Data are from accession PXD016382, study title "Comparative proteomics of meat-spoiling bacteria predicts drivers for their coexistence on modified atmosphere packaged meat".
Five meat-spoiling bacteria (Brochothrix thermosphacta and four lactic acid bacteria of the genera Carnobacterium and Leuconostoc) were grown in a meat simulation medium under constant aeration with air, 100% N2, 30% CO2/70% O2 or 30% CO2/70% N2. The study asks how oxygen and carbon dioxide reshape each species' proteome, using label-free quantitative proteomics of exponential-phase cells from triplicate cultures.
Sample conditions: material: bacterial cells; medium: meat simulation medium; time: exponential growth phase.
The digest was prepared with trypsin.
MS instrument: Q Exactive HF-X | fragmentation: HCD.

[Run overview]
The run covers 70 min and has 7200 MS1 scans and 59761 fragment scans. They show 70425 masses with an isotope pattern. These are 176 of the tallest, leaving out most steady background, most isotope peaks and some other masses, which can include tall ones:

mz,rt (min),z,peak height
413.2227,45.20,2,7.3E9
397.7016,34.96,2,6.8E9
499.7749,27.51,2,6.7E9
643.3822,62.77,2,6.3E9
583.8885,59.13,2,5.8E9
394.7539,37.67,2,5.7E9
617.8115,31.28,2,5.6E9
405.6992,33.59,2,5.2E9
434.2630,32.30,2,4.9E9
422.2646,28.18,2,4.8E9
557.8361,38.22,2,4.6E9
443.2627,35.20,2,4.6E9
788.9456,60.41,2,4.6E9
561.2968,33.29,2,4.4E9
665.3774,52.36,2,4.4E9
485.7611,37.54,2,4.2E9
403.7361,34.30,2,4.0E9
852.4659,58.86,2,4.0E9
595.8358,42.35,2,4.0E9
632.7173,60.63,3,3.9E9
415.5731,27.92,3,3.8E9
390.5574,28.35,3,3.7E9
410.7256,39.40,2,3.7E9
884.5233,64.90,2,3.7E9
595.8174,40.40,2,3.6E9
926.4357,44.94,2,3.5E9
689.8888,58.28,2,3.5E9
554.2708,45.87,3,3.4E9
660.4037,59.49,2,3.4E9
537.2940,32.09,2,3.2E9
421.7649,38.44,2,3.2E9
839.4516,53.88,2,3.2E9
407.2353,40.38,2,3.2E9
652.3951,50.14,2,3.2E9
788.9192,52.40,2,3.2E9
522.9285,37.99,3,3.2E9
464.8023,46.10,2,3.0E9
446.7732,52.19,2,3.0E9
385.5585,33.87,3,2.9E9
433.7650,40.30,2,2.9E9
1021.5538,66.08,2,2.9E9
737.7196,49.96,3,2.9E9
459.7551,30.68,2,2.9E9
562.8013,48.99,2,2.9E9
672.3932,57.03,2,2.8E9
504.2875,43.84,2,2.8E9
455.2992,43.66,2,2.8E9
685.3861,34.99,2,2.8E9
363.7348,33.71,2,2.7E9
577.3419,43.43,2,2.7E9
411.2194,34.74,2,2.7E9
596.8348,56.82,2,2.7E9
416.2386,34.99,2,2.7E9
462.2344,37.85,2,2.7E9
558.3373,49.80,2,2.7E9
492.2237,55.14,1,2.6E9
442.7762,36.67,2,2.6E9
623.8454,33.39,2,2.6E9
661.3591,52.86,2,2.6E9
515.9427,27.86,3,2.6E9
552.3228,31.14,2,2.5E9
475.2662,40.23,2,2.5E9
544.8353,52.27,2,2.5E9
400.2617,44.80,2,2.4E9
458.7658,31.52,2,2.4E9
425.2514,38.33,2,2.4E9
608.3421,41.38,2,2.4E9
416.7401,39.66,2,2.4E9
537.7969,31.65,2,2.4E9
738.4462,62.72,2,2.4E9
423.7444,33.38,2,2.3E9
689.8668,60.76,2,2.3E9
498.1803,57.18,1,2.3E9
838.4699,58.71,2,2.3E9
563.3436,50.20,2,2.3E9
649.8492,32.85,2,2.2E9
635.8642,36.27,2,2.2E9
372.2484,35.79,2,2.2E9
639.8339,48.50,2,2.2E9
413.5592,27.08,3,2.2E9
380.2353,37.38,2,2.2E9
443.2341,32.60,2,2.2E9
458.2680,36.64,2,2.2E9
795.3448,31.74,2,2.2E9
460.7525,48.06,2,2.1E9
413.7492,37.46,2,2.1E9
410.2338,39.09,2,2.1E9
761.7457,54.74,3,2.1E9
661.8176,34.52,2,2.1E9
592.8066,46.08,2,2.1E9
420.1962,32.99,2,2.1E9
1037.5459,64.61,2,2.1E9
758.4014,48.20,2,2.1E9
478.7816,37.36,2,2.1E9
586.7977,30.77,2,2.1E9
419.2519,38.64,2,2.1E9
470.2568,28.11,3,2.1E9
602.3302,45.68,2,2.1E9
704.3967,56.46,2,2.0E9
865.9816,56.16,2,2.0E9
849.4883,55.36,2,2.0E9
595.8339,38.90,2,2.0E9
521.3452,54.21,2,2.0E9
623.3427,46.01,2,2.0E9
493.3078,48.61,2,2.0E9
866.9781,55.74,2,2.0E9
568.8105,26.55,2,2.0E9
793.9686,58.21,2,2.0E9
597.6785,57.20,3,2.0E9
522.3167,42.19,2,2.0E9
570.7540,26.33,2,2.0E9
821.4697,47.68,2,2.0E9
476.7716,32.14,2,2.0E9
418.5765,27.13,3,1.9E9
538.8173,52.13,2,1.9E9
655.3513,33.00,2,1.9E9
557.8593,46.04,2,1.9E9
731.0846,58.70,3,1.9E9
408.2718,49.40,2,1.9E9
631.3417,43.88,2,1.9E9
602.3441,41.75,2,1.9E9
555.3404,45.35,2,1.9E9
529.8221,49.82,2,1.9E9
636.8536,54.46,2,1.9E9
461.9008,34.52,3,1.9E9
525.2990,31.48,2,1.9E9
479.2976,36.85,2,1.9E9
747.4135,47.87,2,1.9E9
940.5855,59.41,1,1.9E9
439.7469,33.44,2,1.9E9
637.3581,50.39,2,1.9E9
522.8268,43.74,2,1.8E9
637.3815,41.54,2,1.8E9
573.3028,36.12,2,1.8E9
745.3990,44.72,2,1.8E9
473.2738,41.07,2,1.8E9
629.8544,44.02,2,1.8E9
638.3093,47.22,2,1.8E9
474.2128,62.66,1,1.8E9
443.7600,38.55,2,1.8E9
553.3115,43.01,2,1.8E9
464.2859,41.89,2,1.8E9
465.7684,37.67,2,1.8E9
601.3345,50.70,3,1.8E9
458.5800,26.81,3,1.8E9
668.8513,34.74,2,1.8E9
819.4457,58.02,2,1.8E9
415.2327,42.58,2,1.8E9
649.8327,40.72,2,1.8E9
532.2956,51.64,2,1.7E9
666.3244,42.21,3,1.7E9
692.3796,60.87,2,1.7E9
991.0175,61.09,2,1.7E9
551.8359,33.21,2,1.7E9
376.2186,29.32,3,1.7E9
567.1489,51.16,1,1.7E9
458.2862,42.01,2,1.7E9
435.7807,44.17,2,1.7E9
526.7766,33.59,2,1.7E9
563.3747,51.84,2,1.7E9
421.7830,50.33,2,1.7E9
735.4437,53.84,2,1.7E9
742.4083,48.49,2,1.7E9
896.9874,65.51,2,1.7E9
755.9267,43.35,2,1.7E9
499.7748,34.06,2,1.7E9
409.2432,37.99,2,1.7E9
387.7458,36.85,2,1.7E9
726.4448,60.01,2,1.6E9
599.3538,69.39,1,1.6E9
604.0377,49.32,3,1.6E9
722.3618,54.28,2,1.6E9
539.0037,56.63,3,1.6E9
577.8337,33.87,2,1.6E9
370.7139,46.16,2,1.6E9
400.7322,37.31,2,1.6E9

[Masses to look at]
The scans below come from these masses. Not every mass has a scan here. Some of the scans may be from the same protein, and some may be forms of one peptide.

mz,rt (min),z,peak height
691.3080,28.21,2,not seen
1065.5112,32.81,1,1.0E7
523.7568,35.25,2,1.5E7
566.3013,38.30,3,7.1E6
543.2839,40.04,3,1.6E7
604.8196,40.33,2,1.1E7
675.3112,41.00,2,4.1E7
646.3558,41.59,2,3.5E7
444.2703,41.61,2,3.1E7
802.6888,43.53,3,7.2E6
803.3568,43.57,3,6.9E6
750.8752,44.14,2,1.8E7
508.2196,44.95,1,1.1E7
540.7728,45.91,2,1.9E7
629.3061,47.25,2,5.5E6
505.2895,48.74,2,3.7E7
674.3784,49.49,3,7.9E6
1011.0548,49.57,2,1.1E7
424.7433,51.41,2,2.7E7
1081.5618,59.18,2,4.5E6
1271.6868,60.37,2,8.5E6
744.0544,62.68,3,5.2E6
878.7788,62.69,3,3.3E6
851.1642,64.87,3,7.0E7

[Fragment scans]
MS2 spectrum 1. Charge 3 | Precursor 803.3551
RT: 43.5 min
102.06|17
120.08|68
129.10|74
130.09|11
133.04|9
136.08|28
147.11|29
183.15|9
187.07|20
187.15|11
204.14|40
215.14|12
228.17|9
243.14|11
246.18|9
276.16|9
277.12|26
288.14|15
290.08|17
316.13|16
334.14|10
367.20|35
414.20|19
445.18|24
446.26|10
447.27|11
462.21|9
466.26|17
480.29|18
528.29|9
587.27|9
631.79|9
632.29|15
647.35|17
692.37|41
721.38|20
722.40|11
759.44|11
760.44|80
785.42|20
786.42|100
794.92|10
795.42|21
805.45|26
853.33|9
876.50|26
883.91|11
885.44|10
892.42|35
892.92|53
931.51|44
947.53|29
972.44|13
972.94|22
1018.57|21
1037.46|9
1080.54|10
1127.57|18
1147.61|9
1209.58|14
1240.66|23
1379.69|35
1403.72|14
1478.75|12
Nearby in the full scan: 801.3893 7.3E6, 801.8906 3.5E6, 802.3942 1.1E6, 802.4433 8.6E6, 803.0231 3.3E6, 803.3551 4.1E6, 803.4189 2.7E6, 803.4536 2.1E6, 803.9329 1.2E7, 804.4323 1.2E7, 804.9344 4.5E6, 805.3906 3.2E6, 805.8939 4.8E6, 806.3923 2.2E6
Sequence: EGFEC(+57.02)PEC(+57.02)HNTNPLTC(+57.02)DVVK with an M+2 precursor
Probability correct: 0.70
Lower-ranked matches: EGFEC(+57.02)PEC(+57.02)HN(+0.98)TNPLTC(+57.02)DVVK with an M+1 precursor, probability 0.10; EGFEC(+57.02)PEC(+57.02)HNTN(+0.98)PLTC(+57.02)DVVK with an M+1 precursor, probability 0.10
From: Anaerobic ribonucleoside-triphosphate reductase (nrdD, A0A291BWD3)
Peak labels, assuming the first: 147.11 = y(1), 246.18 = y(2), 931.51 = y(8), 466.26 = y(8)²⁺, 892.42 = y(15)²⁺, 972.44 = y(16)²⁺, 187.07 = b(2), 334.14 = b(3), 129.10 = y(1)-H2O, 130.09 = y(1)-NH3, 228.17 = y(2)-H2O, 1379.69 = y(12)-H2O, 883.91 = y(15)-NH3²⁺, 316.13 = b(3)-H2O, 445.18 = b(4)-H2O, 102.06 = a(1), 120.08 = imm. F, 133.04 = imm. C(cam), 892.92 = y(15)²⁺ iso1, 972.94 = y(16)²⁺ iso1

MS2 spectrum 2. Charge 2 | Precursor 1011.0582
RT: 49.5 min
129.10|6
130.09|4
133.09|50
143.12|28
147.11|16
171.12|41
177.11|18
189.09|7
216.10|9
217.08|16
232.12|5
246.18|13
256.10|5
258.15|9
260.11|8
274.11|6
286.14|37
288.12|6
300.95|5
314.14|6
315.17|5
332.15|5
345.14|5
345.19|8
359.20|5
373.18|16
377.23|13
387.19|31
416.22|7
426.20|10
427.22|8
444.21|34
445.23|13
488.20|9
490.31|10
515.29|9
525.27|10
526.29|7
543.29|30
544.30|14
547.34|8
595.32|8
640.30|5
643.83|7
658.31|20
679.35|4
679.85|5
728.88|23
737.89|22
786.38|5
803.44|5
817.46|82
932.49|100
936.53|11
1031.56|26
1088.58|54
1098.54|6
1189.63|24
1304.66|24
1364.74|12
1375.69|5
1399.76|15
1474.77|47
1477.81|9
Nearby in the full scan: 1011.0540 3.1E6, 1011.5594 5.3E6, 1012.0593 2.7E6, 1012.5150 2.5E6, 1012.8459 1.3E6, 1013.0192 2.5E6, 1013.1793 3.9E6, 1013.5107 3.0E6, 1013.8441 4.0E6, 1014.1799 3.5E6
Sequence: ETTLVIGASNVPHAEILEK
Probability correct: 0.90
From: Lipoprotein (CNY62_08220, A0A1D2KKT3)
Peak labels: 147.11 = y(1), 936.53 = y(8), 1364.74 = y(13), 1477.81 = y(14), 332.15 = b(3), 445.23 = b(4), 544.30 = b(5), 129.10 = y(1)-H2O, 130.09 = y(1)-NH3, 258.15 = y(2)-H2O, 314.14 = b(3)-H2O, 427.22 = b(4)-H2O, 526.29 = b(5)-H2O

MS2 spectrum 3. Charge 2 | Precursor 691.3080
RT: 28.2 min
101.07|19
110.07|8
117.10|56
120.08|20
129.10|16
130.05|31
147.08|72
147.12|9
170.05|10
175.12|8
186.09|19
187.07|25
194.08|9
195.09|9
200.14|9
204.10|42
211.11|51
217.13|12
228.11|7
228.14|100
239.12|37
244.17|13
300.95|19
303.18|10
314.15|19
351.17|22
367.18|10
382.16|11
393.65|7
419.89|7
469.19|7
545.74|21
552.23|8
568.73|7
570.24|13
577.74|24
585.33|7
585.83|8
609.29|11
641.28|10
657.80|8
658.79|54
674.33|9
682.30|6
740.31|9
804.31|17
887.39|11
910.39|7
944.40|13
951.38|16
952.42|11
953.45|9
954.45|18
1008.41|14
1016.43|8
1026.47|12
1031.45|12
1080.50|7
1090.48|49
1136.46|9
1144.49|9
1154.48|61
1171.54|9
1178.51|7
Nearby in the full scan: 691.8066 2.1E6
Sequence: VQPM(+15.99)HSTSM(+15.99)FGQ
Probability correct: 0.99
From: Ferredoxin--NADP reductase (CNY62_07460, A0A1D2KG41)
Peak labels: 147.08 = y(1), 204.10 = y(2), 351.17 = y(3), 910.39 = y(8), 1154.48 = y(10), 577.74 = y(10)²⁺, 228.14 = b(2), 609.29 = b(5), 1031.45 = b(9), 1178.51 = b(10), 130.05 = y(1)-NH3, 186.09 = y(2)-H2O, 187.07 = y(2)-NH3, 1090.48 = y(10)-CH4SO, 1136.46 = y(10)-H2O, 545.74 = y(10)-CH4SO²⁺, 568.73 = y(10)-H2O²⁺, 211.11 = b(2)-NH3, 1171.54 = b(11)-CH4SO, 200.14 = a(2), 682.30 = precursor-H2O²⁺, 469.19 = int. PM(+15.99)HS, 570.24 = int. PM(+15.99)HST, 101.07 = imm. Q, 110.07 = imm. H, 120.08 = imm. F

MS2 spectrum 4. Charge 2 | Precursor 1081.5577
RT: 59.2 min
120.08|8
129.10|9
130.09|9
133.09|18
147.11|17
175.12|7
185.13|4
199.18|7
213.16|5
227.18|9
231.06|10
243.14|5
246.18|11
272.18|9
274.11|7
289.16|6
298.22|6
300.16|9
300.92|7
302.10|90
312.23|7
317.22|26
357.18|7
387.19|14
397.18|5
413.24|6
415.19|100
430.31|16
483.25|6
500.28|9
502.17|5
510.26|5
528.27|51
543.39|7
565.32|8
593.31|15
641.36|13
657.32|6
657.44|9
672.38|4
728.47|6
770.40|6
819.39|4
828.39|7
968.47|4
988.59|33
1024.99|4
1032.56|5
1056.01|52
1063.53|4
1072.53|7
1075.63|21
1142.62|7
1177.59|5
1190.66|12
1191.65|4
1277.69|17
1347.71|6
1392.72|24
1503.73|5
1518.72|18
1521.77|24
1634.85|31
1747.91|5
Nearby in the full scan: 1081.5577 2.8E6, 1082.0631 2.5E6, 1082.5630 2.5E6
Sequence: DDALILEDSDSPYANIIAVK
Probability correct: 0.90
From: Lipoprotein (CNY62_08220, A0A1D2KKT3)
Peak labels: 147.11 = y(1), 246.18 = y(2), 317.22 = y(3), 430.31 = y(4), 543.39 = y(5), 657.44 = y(6), 728.47 = y(7), 988.59 = y(9), 1075.63 = y(10), 1190.66 = y(11), 1277.69 = y(12), 1392.72 = y(13), 1521.77 = y(14), 1634.85 = y(15), 231.06 = b(2), 302.10 = b(3), 415.19 = b(4), 528.27 = b(5), 641.36 = b(6), 770.40 = b(7), 129.10 = y(1)-H2O, 130.09 = y(1)-NH3, 397.18 = b(4)-H2O, 510.26 = b(5)-H2O, 274.11 = a(3), 387.19 = a(4), 500.28 = a(5), 185.13 = int. AL, 199.18 = int. LI-CO, 227.18 = int. LI, 243.14 = int. LE, 298.22 = int. ALI, 300.16 = int. DAL, 413.24 = int. DALI, 672.38 = int. PYANII

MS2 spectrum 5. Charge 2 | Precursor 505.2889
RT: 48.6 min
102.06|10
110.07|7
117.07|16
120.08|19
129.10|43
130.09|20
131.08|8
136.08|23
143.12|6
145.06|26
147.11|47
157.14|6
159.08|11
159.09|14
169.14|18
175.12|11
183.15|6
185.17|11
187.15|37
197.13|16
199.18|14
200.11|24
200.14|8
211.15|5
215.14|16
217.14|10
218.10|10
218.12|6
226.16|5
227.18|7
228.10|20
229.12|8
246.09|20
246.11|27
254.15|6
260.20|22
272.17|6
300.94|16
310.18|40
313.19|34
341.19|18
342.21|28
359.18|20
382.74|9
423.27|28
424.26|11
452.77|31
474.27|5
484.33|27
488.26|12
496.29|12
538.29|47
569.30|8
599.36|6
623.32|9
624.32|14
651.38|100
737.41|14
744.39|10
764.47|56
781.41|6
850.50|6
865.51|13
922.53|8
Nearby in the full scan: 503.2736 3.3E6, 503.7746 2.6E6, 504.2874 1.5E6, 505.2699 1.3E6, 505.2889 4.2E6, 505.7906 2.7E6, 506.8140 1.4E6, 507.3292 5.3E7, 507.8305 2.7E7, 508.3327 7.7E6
Sequence: SGTLIDLYK
Probability correct: 0.99
From: PepSY domain-containing protein (BTBSAS_100026, A0A1D2L745)
Peak labels: 147.11 = y(1), 310.18 = y(2), 423.27 = y(3), 538.29 = y(4), 651.38 = y(5), 764.47 = y(6), 382.74 = y(6)²⁺, 865.51 = y(7), 922.53 = y(8), 145.06 = b(2), 246.11 = b(3), 129.10 = y(1)-H2O, 130.09 = y(1)-NH3, 424.26 = y(7)-H2O²⁺, 452.77 = y(8)-H2O²⁺, 228.10 = b(3)-H2O, 341.19 = b(4)-H2O, 569.30 = b(6)-H2O, 117.07 = a(2), 218.12 = a(3), 496.29 = precursor-H2O²⁺, 131.08 = int. GT-CO, 159.08 = int. GT, 187.15 = int. TL-CO, 197.13 = int. TL-H2O, 199.18 = int. LI-CO, 215.14 = int. TL, 227.18 = int. LI, 342.21 = int. LID, 136.08 = imm. Y

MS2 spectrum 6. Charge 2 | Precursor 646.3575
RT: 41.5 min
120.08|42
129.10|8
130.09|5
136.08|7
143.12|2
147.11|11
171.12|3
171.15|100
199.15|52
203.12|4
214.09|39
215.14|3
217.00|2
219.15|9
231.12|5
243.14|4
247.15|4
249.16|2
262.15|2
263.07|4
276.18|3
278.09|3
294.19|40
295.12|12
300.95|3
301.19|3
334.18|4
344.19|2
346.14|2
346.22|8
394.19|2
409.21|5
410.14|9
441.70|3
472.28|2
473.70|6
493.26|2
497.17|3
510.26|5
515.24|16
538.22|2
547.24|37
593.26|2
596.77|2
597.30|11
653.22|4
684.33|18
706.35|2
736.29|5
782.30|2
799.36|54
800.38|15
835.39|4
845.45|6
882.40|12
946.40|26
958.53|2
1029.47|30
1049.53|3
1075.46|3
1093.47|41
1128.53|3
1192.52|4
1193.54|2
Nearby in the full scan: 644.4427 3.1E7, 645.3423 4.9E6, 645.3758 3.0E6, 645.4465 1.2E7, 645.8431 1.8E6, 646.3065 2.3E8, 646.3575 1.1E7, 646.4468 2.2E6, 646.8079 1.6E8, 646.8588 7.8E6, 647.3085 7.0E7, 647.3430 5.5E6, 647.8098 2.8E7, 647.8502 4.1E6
Sequence: VAYLGTNTPIDK
Probability correct: 0.90
From: Anaerobic ribonucleoside-triphosphate reductase (nrdD, A0A291BWD3)
Peak labels: 147.11 = y(1), 472.28 = y(4), 344.19 = y(6)²⁺, 845.45 = y(8), 958.53 = y(9), 171.12 = b(2), 334.18 = b(3), 129.10 = y(1)-H2O, 130.09 = y(1)-NH3, 143.12 = a(2), 136.08 = imm. Y
Likely co-fragmented peptide: VVFM(+15.99)DSSTDFK, charge 2, m/z 646.31; its peaks: 199.15 = b(2), 294.19 = y(2), 346.22 = b(3), 409.21 = y(3), 493.26 = b(4), 510.26 = y(4), 597.30 = y(5), 684.33 = y(6), 799.36 = y(7), 946.40 = y(8), 1093.47 = y(9)

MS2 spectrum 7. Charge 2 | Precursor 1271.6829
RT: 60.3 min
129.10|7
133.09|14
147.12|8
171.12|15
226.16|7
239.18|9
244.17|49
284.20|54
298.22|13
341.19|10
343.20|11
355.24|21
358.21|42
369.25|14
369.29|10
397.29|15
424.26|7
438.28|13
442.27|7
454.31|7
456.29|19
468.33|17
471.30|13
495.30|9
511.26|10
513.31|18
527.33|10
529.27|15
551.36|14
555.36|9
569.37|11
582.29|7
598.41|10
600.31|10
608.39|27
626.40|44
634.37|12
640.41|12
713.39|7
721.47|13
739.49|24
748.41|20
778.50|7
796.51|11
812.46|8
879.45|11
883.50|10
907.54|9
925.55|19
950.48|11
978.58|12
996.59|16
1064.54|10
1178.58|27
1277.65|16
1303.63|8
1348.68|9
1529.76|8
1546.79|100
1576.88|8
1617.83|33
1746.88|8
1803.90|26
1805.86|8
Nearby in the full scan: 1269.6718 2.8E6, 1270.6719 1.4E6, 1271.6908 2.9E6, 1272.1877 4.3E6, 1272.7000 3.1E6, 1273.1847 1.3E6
Sequence: VALIATGLGEAPTAVNNAMNYINPK
Probability correct: 0.90
From: Ferredoxin--NADP reductase (CNY62_07460, A0A1D2KG41)
Peak labels: 147.12 = y(1), 244.17 = y(2), 358.21 = y(3), 471.30 = y(4), 634.37 = y(5), 748.41 = y(6), 879.45 = y(7), 950.48 = y(8), 1064.54 = y(9), 1178.58 = y(10), 1277.65 = y(11), 1348.68 = y(12), 1546.79 = y(14), 1617.83 = y(15), 1746.88 = y(16), 1803.90 = y(17), 171.12 = b(2), 284.20 = b(3), 397.29 = b(4), 468.33 = b(5), 569.37 = b(6), 626.40 = b(7), 739.49 = b(8), 796.51 = b(9), 925.55 = b(10), 996.59 = b(11), 129.10 = y(1)-H2O, 226.16 = y(2)-H2O, 341.19 = y(3)-NH3, 1529.76 = y(14)-NH3, 551.36 = b(6)-H2O, 608.39 = b(7)-H2O, 721.47 = b(8)-H2O, 778.50 = b(9)-H2O, 907.54 = b(10)-H2O, 978.58 = b(11)-H2O, 369.29 = a(4), 298.22 = int. ALI, 343.20 = int. IATG

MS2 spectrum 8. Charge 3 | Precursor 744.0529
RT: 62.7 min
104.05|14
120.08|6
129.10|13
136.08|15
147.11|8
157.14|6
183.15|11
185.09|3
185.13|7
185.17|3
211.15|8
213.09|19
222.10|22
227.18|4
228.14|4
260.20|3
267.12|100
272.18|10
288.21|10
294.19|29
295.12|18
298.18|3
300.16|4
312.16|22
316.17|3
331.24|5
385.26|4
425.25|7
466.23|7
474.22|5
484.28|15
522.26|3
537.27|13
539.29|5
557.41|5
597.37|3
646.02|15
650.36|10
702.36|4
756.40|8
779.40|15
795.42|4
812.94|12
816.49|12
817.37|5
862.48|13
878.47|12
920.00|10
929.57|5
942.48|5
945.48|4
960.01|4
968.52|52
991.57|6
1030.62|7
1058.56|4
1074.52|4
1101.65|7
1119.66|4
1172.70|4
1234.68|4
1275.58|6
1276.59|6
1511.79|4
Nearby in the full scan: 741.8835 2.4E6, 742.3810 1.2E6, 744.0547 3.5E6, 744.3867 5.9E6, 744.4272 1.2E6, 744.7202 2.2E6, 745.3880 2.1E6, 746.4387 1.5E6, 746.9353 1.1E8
Sequence: MYPDVLNYDKLVEIAGDFK
Probability correct: 0.99
From: Anaerobic ribonucleoside-triphosphate reductase (nrdD, A0A291BWD3)
Peak labels: 147.11 = y(1), 294.19 = y(2), 466.23 = y(4), 537.27 = y(5), 650.36 = y(6), 779.40 = y(7), 878.47 = y(8), 991.57 = y(9), 1119.66 = y(10), 1234.68 = y(11), 1511.79 = y(13), 756.40 = y(13)²⁺, 812.94 = y(14)²⁺, 862.48 = y(15)²⁺, 920.00 = y(16)²⁺, 968.52 = y(17)²⁺, 646.02 = y(17)³⁺, 295.12 = b(2), 129.10 = y(1)-H2O, 1101.65 = y(10)-H2O, 960.01 = y(17)-NH3²⁺, 267.12 = a(2), 157.14 = int. IA-CO, 185.09 = int. PD-CO, 185.13 = int. IA, 213.09 = int. PD, 228.14 = int. LN, 312.16 = int. PDV, 425.25 = int. PDVL, 539.29 = int. PDVLN, 702.36 = int. PDVLNY, 104.05 = imm. M, 120.08 = imm. F, 136.08 = imm. Y

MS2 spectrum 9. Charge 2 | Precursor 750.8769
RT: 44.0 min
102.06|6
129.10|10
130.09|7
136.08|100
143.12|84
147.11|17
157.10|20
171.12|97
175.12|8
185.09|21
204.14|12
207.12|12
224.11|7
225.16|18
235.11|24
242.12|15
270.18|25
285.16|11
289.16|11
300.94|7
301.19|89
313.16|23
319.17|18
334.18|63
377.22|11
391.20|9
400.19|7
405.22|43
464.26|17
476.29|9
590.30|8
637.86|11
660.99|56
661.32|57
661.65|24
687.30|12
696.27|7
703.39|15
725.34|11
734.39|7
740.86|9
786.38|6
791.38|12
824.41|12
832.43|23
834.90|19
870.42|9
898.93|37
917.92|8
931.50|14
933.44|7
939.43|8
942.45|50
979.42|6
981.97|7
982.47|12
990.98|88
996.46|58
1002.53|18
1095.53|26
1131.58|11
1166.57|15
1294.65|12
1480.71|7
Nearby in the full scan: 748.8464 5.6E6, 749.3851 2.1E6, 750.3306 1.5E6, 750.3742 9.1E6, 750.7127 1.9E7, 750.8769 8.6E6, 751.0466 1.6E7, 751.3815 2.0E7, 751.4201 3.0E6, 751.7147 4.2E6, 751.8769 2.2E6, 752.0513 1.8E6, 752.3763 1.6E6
Sequence: GIYAVGDVC(+57.02)TYPGK with an M+1 precursor
Probability correct: 0.99
From: Ferredoxin--NADP reductase (CNY62_07460, A0A1D2KG41)
Peak labels: 147.11 = y(1), 204.14 = y(2), 301.19 = y(3), 464.26 = y(4), 725.34 = y(6), 824.41 = y(7), 939.43 = y(8), 996.46 = y(9), 1095.53 = y(10), 1166.57 = y(11), 171.12 = b(2), 334.18 = b(3), 405.22 = b(4), 129.10 = y(1)-H2O, 130.09 = y(1)-NH3, 143.12 = a(2), 377.22 = a(4), 157.10 = int. VG, 207.12 = int. YA-CO, 235.11 = int. YA, 391.20 = int. YAVG, 136.08 = imm. Y

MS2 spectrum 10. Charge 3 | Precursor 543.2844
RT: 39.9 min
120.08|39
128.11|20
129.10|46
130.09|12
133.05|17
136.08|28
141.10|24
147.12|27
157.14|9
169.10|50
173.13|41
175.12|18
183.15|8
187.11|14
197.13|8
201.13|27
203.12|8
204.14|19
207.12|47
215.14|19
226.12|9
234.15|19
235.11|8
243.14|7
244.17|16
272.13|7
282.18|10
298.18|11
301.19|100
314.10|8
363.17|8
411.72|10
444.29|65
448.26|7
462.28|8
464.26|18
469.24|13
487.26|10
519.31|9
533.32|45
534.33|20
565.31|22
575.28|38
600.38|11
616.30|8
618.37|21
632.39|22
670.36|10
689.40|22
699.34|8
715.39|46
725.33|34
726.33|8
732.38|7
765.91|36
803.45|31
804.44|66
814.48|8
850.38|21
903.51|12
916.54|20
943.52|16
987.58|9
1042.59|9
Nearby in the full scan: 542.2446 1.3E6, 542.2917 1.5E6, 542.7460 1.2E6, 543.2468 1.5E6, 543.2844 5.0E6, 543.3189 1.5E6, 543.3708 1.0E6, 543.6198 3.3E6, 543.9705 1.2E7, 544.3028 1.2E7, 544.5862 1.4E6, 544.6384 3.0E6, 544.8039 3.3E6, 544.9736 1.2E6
Sequence: KGIYAVGDVC(+57.02)TYPGK
Probability correct: 0.99
From: Ferredoxin--NADP reductase (CNY62_07460, A0A1D2KG41)
Peak labels: 147.12 = y(1), 204.14 = y(2), 301.19 = y(3), 464.26 = y(4), 565.31 = y(5), 725.33 = y(6), 363.17 = y(6)²⁺, 462.28 = b(4), 533.32 = b(5), 632.39 = b(6), 689.40 = b(7), 804.44 = b(8), 903.51 = b(9), 129.10 = y(1)-H2O, 130.09 = y(1)-NH3, 187.11 = y(2)-NH3, 575.28 = y(11)-NH3²⁺, 169.10 = b(2)-NH3, 282.18 = b(3)-NH3, 141.10 = b(3)-H2O²⁺, 272.13 = int. VGD, 133.05 = imm. C(cam), 136.08 = imm. Y

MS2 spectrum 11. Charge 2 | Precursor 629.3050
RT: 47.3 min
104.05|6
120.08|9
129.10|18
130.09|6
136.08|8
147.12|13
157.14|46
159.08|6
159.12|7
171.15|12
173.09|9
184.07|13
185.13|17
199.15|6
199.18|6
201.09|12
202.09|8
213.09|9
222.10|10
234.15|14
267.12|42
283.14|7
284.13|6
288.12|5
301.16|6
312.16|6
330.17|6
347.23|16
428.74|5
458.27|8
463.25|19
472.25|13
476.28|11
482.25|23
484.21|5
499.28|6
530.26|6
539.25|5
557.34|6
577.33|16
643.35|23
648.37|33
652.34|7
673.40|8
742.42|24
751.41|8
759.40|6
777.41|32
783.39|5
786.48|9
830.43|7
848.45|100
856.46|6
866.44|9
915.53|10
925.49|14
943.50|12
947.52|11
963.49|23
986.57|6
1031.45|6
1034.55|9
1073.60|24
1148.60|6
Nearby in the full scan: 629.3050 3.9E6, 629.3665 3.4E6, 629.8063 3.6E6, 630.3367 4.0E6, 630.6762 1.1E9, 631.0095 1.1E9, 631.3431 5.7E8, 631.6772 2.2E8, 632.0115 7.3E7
Sequence: MYPDVLNYDK
Probability correct: 0.99
From: Anaerobic ribonucleoside-triphosphate reductase (nrdD, A0A291BWD3)
Peak labels: 147.12 = y(1), 652.34 = y(5), 751.41 = y(6), 866.44 = y(7), 963.49 = y(8), 482.25 = y(8)²⁺, 129.10 = y(1)-H2O, 130.09 = y(1)-NH3, 267.12 = a(2), 104.05 = imm. M, 136.08 = imm. Y

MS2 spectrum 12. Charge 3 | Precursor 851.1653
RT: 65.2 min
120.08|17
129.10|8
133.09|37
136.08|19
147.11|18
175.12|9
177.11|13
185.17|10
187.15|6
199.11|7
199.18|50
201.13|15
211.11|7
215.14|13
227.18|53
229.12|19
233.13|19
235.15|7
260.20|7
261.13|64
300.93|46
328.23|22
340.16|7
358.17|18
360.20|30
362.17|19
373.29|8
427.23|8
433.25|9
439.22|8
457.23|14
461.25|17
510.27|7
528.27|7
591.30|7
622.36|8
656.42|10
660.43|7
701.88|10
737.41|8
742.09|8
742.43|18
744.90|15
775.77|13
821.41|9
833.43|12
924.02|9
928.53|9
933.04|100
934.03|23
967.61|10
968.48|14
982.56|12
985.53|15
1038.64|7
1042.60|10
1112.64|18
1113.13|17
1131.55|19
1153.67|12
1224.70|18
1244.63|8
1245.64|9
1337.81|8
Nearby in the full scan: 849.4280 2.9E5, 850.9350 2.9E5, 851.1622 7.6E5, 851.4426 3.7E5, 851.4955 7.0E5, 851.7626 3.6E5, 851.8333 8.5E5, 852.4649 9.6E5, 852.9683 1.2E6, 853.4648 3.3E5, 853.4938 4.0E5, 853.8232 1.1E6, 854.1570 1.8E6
Sequence: LITPYVPTDLTIADAGHLTSVLLK
Probability correct: 0.90
From: Ferredoxin--NADP reductase (CNY62_07460, A0A1D2KG41)
Peak labels: 147.11 = y(1), 260.20 = y(2), 373.29 = y(3), 187.15 = y(3)²⁺, 967.61 = y(9), 1038.64 = y(10), 1153.67 = y(11), 1224.70 = y(12), 1337.81 = y(13), 933.04 = y(18)²⁺, 1112.64 = y(21)²⁺, 742.09 = y(21)³⁺, 775.77 = y(22)³⁺, 227.18 = b(2), 328.23 = b(3), 129.10 = y(1)-H2O, 199.18 = a(2), 360.20 = int. PYV, 427.23 = int. PTDL, 461.25 = int. TPYV, 528.27 = int. PTDLT, 136.08 = imm. Y, 742.43 = y(21)³⁺ iso1
Likely co-fragmented peptide: EVEVIYFMVNAMQK, charge 2, m/z 850.93; its peaks: 229.12 = b(2), 358.17 = b(3), 457.23 = b(4), 591.30 = y(5), 821.41 = y(7), 968.48 = y(8), 1131.55 = y(9), 1244.63 = y(10)

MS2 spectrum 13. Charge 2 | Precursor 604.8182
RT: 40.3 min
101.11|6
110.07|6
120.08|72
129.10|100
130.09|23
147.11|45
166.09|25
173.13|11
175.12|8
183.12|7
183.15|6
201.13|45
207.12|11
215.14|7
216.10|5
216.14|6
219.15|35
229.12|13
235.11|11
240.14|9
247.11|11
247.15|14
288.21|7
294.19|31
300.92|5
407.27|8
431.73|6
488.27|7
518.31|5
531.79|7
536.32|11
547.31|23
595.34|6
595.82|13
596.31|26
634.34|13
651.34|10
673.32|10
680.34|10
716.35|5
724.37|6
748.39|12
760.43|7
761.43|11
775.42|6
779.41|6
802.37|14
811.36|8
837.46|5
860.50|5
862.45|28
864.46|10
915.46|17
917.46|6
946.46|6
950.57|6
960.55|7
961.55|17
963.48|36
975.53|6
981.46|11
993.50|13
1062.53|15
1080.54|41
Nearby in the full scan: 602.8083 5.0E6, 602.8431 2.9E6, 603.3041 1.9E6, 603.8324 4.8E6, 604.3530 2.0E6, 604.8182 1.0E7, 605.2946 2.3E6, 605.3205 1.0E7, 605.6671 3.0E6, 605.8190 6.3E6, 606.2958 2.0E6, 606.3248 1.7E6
Sequence: KSENVDELFK
Probability correct: 0.99
From: Anaerobic ribonucleoside-triphosphate reductase (nrdD, A0A291BWD3)
Peak labels: 147.11 = y(1), 294.19 = y(2), 407.27 = y(3), 536.32 = y(4), 651.34 = y(5), 864.46 = y(7), 993.50 = y(8), 1080.54 = y(9), 216.14 = b(2), 673.32 = b(6), 802.37 = b(7), 915.46 = b(8), 1062.53 = b(9), 129.10 = y(1)-H2O, 130.09 = y(1)-NH3, 518.31 = y(4)-H2O, 101.11 = a(1), 595.82 = precursor-H2O²⁺, 596.31 = precursor-NH3²⁺, 120.08 = imm. F
Likely co-fragmented peptide: FVTNNSPFAGR, charge 2, m/z 605.31; its peaks: 175.12 = y(1), 247.15 = b(2), 547.31 = y(5), 634.34 = y(6), 748.39 = y(7), 963.48 = y(9)

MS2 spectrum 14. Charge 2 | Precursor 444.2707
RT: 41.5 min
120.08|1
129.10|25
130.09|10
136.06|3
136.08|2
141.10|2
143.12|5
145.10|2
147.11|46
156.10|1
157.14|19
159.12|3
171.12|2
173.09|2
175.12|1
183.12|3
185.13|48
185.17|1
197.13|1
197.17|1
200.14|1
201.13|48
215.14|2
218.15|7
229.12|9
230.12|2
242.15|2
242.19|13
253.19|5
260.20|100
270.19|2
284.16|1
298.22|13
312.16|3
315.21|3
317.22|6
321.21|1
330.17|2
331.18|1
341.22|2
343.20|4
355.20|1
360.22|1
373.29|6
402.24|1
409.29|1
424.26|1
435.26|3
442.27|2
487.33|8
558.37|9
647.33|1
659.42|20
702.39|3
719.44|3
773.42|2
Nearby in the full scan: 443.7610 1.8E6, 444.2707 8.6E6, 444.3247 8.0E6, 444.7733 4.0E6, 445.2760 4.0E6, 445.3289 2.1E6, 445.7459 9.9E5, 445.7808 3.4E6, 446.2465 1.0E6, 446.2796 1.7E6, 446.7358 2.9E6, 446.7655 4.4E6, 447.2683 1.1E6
Sequence: DLTAGIVAK
Probability correct: 0.85
Lower-ranked matches: something unlisted, probability 0.15
From: Anaerobic ribonucleoside-triphosphate reductase (nrdD, A0A291BWD3)
Peak labels: 147.11 = y(1), 218.15 = y(2), 317.22 = y(3), 487.33 = y(5), 558.37 = y(6), 659.42 = y(7), 229.12 = b(2), 330.17 = b(3), 129.10 = y(1)-H2O, 130.09 = y(1)-NH3, 200.14 = y(2)-H2O, 321.21 = y(7)-H2O²⁺, 312.16 = b(3)-H2O, 201.13 = a(2), 435.26 = precursor-H2O²⁺, 230.12 = int. TAG, 242.15 = int. AGI, 270.19 = int. GIV, 341.22 = int. AGIV, 343.20 = int. LTAG

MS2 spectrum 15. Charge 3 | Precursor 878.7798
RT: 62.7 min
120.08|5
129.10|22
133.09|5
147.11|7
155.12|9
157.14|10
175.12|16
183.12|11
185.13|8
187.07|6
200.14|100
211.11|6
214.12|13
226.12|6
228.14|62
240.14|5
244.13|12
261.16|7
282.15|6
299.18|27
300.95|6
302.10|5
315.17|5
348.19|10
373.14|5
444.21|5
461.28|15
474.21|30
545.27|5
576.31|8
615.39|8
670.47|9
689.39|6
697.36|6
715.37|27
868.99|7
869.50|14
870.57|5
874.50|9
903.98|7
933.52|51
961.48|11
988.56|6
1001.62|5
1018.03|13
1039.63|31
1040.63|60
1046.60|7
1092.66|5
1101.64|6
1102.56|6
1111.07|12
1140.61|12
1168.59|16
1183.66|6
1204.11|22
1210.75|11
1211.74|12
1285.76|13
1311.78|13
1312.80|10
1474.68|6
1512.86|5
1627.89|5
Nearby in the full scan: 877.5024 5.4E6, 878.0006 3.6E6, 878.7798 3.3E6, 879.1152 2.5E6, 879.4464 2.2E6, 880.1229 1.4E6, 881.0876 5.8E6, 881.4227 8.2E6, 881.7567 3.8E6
Sequence: NLADGEIDANYFQHIPFLDLSNK
Probability correct: 0.99
From: Lipoprotein (CNY62_08220, A0A1D2KKT3)
Peak labels: 147.11 = y(1), 261.16 = y(2), 348.19 = y(3), 461.28 = y(4), 576.31 = y(5), 689.39 = y(6), 933.52 = y(8), 1046.60 = y(9), 1183.66 = y(10), 903.98 = y(15)²⁺, 961.48 = y(16)²⁺, 1018.03 = y(17)²⁺, 1111.07 = y(19)²⁺, 1168.59 = y(20)²⁺, 1204.11 = y(21)²⁺, 228.14 = b(2), 299.18 = b(3), 129.10 = y(1)-H2O, 244.13 = y(2)-NH3, 1102.56 = y(19)-NH3²⁺, 211.11 = b(2)-NH3, 282.15 = b(3)-NH3, 200.14 = a(2), 157.14 = int. LA-CO, 185.13 = int. LA, 187.07 = int. AD, 302.10 = int. DGE, 373.14 = int. ADGE, 120.08 = imm. F
Likely co-fragmented peptide: KDAETGLPLVDVILDR, charge 2, m/z 877.50; its peaks: 175.12 = y(1), 315.17 = b(3), 444.21 = b(4), 545.27 = b(5), 615.39 = y(5), 715.37 = b(7), 1039.63 = y(9)

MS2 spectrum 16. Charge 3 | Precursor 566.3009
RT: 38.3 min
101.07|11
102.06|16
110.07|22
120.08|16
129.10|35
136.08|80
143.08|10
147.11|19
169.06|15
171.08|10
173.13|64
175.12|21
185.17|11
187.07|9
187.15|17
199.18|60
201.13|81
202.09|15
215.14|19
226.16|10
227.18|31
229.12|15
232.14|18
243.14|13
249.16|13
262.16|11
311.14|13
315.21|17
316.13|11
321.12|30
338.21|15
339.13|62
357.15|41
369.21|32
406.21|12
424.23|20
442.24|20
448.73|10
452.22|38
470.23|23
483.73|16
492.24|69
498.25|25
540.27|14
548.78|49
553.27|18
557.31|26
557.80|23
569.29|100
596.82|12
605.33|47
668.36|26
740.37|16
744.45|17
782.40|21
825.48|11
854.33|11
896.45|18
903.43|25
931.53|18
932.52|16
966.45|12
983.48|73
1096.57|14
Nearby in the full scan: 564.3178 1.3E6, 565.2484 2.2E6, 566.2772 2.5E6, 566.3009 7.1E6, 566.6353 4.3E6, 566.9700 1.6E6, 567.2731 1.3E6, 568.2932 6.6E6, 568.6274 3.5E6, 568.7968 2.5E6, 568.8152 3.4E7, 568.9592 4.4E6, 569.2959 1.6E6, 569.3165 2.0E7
Sequence: EGSTILISNNVAEHGR
Probability correct: 0.99
From: Lipoprotein (CNY62_08220, A0A1D2KKT3)
Peak labels: 175.12 = y(1), 232.14 = y(2), 369.21 = y(3), 498.25 = y(4), 569.29 = y(5), 668.36 = y(6), 782.40 = y(7), 896.45 = y(8), 448.73 = y(8)²⁺, 983.48 = y(9), 492.24 = y(9)²⁺, 1096.57 = y(10), 548.78 = y(10)²⁺, 605.33 = y(11)²⁺, 187.07 = b(2), 966.45 = y(9)-NH3, 483.73 = y(9)-NH3²⁺, 540.27 = y(10)-NH3²⁺, 596.82 = y(11)-NH3²⁺, 169.06 = b(2)-H2O, 357.15 = b(4)-H2O, 470.23 = b(5)-H2O, 102.06 = a(1), 173.13 = int. IS-CO, 187.15 = int. TI-CO, 199.18 = int. IL-CO, 201.13 = int. IS, 202.09 = int. SN, 215.14 = int. TI, 227.18 = int. IL, 316.13 = int. SNN, 110.07 = imm. H

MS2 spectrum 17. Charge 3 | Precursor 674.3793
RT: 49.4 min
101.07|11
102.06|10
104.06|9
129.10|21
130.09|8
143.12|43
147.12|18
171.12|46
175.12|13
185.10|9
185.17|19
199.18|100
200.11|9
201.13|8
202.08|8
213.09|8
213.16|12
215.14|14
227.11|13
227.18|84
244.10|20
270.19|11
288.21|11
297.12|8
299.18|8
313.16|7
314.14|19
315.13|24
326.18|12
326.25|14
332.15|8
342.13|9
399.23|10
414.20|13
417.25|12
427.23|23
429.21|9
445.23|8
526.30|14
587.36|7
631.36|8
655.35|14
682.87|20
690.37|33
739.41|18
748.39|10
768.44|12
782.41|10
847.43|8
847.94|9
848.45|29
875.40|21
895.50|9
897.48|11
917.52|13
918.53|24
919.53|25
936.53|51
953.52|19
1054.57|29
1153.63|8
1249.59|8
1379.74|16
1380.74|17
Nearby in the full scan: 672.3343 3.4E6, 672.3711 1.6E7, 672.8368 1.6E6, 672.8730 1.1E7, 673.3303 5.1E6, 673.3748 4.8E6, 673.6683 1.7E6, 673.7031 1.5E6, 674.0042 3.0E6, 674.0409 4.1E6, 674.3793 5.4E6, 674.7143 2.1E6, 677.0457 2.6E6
Same neutral mass as scan 2, in a different charge state and at about the same time. The peaks in common include that scan's b(3), b(4), y(1) and y(8).
Sequence: ETTLVIGASNVPHAEILEK
Probability correct: 0.90
From: Lipoprotein (CNY62_08220, A0A1D2KKT3)
Peak labels: 147.12 = y(1), 936.53 = y(8), 682.87 = y(13)²⁺, 739.41 = y(14)²⁺, 332.15 = b(3), 445.23 = b(4), 129.10 = y(1)-H2O, 130.09 = y(1)-NH3, 918.53 = y(8)-H2O, 213.09 = b(2)-H2O, 314.14 = b(3)-H2O, 427.23 = b(4)-H2O, 526.30 = b(5)-H2O, 102.06 = a(1), 919.53 = y(8)-H2O iso1

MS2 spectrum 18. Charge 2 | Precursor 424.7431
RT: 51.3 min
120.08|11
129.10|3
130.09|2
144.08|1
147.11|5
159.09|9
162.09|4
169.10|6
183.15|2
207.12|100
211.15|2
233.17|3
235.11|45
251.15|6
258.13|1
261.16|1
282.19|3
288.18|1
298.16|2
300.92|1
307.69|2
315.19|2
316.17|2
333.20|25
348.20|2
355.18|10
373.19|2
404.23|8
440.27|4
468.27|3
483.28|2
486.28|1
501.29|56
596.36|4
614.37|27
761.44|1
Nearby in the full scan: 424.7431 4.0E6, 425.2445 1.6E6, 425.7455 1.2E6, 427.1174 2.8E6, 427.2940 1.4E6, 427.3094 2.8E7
Sequence: SFLPAWK
Probability correct: 0.99
From: Anaerobic ribonucleoside-triphosphate reductase (nrdD, A0A291BWD3)
Peak labels: 147.11 = y(1), 333.20 = y(2), 404.23 = y(3), 501.29 = y(4), 251.15 = y(4)²⁺, 614.37 = y(5), 307.69 = y(5)²⁺, 761.44 = y(6), 235.11 = b(2), 348.20 = b(3), 129.10 = y(1)-H2O, 130.09 = y(1)-NH3, 315.19 = y(2)-H2O, 316.17 = y(2)-NH3, 483.28 = y(4)-H2O, 207.12 = a(2), 169.10 = int. PA, 183.15 = int. LP-CO, 211.15 = int. LP, 233.17 = int. FL-CO, 258.13 = int. AW, 261.16 = int. FL, 282.19 = int. LPA, 355.18 = int. PAW, 468.27 = int. LPAW, 120.08 = imm. F, 159.09 = imm. W

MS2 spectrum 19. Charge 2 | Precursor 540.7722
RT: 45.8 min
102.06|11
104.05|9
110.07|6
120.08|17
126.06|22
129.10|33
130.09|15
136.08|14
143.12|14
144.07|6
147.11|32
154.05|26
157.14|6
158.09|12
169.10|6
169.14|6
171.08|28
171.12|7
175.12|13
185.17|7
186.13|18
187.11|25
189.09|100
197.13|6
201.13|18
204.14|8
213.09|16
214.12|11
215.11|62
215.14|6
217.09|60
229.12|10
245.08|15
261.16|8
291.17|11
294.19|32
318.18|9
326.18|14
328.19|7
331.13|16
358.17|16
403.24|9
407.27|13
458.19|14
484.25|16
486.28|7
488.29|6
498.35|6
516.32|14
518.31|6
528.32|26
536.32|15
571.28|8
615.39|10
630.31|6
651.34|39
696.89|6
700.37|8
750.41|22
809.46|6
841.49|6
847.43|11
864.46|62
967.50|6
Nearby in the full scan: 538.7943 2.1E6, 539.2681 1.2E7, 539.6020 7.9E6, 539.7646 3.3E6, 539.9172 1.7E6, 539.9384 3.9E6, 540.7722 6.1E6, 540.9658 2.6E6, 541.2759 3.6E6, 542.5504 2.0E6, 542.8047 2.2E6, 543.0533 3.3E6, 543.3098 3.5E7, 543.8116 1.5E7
Compared with scan 13, the neutral mass is about 128.09 Da lighter. Shared peaks include that scan's y(1), y(2), y(3), y(4), y(5) and y(7).
Sequence: SENVDELFK
Probability correct: 0.99
From: Anaerobic ribonucleoside-triphosphate reductase (nrdD, A0A291BWD3)
Peak labels: 147.11 = y(1), 294.19 = y(2), 407.27 = y(3), 536.32 = y(4), 651.34 = y(5), 326.18 = y(5)²⁺, 750.41 = y(6), 864.46 = y(7), 217.09 = b(2), 331.13 = b(3), 129.10 = y(1)-H2O, 130.09 = y(1)-NH3, 518.31 = y(4)-H2O, 847.43 = y(7)-NH3, 189.09 = a(2), 186.13 = int. NV-CO, 187.11 = int. VD-CO, 214.12 = int. NV, 215.11 = int. VD, 245.08 = int. DE, 358.17 = int. DEL, 458.19 = int. ENVD, 102.06 = imm. E, 120.08 = imm. F

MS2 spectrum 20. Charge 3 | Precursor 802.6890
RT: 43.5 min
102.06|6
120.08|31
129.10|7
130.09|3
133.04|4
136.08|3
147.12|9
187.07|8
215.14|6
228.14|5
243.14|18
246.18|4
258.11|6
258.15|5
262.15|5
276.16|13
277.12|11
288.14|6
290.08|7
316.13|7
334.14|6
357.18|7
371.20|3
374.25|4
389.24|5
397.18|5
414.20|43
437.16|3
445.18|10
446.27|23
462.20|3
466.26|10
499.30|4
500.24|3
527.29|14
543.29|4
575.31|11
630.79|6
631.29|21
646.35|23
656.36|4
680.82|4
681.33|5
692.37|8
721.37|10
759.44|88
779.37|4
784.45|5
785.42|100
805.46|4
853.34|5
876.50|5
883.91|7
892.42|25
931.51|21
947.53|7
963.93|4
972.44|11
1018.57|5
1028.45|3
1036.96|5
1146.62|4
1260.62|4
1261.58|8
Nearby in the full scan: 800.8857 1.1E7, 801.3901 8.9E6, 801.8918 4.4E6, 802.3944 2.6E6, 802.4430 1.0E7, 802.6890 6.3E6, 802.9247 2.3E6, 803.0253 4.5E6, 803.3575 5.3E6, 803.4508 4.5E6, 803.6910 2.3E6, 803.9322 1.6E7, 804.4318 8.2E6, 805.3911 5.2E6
Sequence: EGFEC(+57.02)PEC(+57.02)HNTNPLTC(+57.02)DVVK
Probability correct: 0.90
From: Anaerobic ribonucleoside-triphosphate reductase (nrdD, A0A291BWD3)
Peak labels: 147.12 = y(1), 246.18 = y(2), 721.37 = y(6), 931.51 = y(8), 466.26 = y(8)²⁺, 779.37 = y(13)²⁺, 892.42 = y(15)²⁺, 972.44 = y(16)²⁺, 1036.96 = y(17)²⁺, 187.07 = b(2), 334.14 = b(3), 129.10 = y(1)-H2O, 130.09 = y(1)-NH3, 883.91 = y(15)-NH3²⁺, 963.93 = y(16)-NH3²⁺, 1028.45 = y(17)-NH3²⁺, 316.13 = b(3)-H2O, 445.18 = b(4)-H2O, 102.06 = a(1), 437.16 = int. FEC(+57.02), 120.08 = imm. F, 133.04 = imm. C(cam)

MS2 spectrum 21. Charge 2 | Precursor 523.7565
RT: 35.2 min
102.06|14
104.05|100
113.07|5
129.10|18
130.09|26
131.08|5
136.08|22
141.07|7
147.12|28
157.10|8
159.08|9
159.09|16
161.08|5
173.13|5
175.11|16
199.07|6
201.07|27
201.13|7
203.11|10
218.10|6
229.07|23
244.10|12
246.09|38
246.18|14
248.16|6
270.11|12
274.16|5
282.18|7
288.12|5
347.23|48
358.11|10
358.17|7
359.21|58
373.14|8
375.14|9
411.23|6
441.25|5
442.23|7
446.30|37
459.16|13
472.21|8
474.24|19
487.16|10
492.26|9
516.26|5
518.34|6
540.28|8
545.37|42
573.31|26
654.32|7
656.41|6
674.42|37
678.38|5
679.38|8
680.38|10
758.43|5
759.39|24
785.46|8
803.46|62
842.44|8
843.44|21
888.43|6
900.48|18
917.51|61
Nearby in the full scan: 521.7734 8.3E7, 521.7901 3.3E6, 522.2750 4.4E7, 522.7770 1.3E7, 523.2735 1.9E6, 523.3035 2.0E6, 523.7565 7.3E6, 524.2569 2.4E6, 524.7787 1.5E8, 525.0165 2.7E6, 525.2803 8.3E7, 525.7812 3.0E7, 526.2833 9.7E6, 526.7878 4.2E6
Sequence: ASEWVDPSR
Probability correct: 0.98
From: Anaerobic ribonucleoside-triphosphate reductase (nrdD, A0A291BWD3)
Peak labels: 359.21 = y(3), 474.24 = y(4), 573.31 = y(5), 759.39 = y(6), 888.43 = y(7), 159.08 = b(2), 288.12 = b(3), 141.07 = b(2)-H2O, 270.11 = b(3)-H2O, 131.08 = a(2), 102.06 = imm. E, 159.09 = imm. W

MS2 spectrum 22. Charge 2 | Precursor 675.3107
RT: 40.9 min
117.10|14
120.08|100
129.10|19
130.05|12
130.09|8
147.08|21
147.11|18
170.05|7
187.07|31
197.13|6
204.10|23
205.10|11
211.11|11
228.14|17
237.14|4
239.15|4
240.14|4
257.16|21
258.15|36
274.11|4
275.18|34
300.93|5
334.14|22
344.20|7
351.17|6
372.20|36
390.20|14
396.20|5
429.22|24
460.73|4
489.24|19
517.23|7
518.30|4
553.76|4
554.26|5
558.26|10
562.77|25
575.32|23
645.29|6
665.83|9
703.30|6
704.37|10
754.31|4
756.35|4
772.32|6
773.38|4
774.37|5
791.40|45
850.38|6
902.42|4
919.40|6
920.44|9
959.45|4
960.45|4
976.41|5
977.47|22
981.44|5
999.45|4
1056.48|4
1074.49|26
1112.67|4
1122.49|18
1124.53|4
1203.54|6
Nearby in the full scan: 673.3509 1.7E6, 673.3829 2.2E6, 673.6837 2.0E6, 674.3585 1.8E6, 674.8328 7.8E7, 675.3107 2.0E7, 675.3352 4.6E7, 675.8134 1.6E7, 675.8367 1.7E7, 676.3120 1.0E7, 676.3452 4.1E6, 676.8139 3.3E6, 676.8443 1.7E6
Relative to scan 3, this peptide measures about 31.99 Da lighter. Shared peaks include scan 3's b(2), y(1), y(2) and y(3). Shifted by that mass: that scan's b(9) to 999.45, y(10) to 1122.49.
Sequence: VQPMHSTSMFGQ
Probability correct: 0.90
From: Ferredoxin--NADP reductase (CNY62_07460, A0A1D2KG41)
Peak labels: 147.08 = y(1), 204.10 = y(2), 351.17 = y(3), 1122.49 = y(10), 228.14 = b(2), 999.45 = b(9), 1203.54 = b(11), 130.05 = y(1)-NH3, 187.07 = y(2)-NH3, 334.14 = y(3)-NH3, 211.11 = b(2)-NH3, 981.44 = b(9)-H2O, 120.08 = imm. F

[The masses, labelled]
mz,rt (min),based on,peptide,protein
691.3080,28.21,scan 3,VQPM(+15.99)HSTSM(+15.99)FGQ,Ferredoxin--NADP reductase (A0A1D2KG41)
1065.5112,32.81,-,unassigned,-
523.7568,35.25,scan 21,ASEWVDPSR,nrdD
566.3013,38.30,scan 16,EGSTILISNNVAEHGR,Lipoprotein (A0A1D2KKT3)
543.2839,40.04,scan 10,KGIYAVGDVC(+57.02)TYPGK,Ferredoxin--NADP reductase (A0A1D2KG41)
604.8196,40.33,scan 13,KSENVDELFK,nrdD
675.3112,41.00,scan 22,VQPMHSTSMFGQ,Ferredoxin--NADP reductase (A0A1D2KG41)
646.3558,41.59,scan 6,VAYLGTNTPIDK,nrdD
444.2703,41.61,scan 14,DLTAGIVAK,nrdD
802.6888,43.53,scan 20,EGFEC(+57.02)PEC(+57.02)HNTNPLTC(+57.02)DVVK,nrdD
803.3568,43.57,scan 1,EGFEC(+57.02)PEC(+57.02)HNTNPLTC(+57.02)DVVK with an M+2 precursor (uncertain),nrdD
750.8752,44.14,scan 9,GIYAVGDVC(+57.02)TYPGK with an M+1 precursor,Ferredoxin--NADP reductase (A0A1D2KG41)
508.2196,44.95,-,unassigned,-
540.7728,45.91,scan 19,SENVDELFK,nrdD
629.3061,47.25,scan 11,MYPDVLNYDK,nrdD
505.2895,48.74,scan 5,SGTLIDLYK,PepSY domain-containing protein (A0A1D2L745)
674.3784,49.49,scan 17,ETTLVIGASNVPHAEILEK,Lipoprotein (A0A1D2KKT3)
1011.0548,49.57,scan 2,ETTLVIGASNVPHAEILEK,Lipoprotein (A0A1D2KKT3)
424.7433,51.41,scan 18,SFLPAWK,nrdD
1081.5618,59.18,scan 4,DDALILEDSDSPYANIIAVK,Lipoprotein (A0A1D2KKT3)
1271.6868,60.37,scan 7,VALIATGLGEAPTAVNNAMNYINPK,Ferredoxin--NADP reductase (A0A1D2KG41)
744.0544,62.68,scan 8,MYPDVLNYDKLVEIAGDFK,nrdD
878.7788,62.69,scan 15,NLADGEIDANYFQHIPFLDLSNK,Lipoprotein (A0A1D2KKT3)
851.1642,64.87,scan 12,LITPYVPTDLTIADAGHLTSVLLK,Ferredoxin--NADP reductase (A0A1D2KG41)

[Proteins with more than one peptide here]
- Scans 1, 6, 8, 11, 13, 14, 18, 19, 20 and 21: 9 peptides of Anaerobic ribonucleoside-triphosphate reductase (nrdD, A0A291BWD3). These scans cover residues 41-49, 158-166, 273-291, 298-304, 384-393, 543-554 and 569-588 of its 623 residues.
- Scans 2, 4, 15, 16 and 17: 4 peptides of Lipoprotein (CNY62_08220, A0A1D2KKT3). These scans cover residues 32-50, 76-98, 130-145 and 218-237 of its 274 residues.
- Scans 3, 7, 9, 10, 12 and 22: 5 peptides of Ferredoxin--NADP reductase (CNY62_07460, A0A1D2KG41). These scans cover residues 212-235, 286-325 and 328-339 of its 339 residues.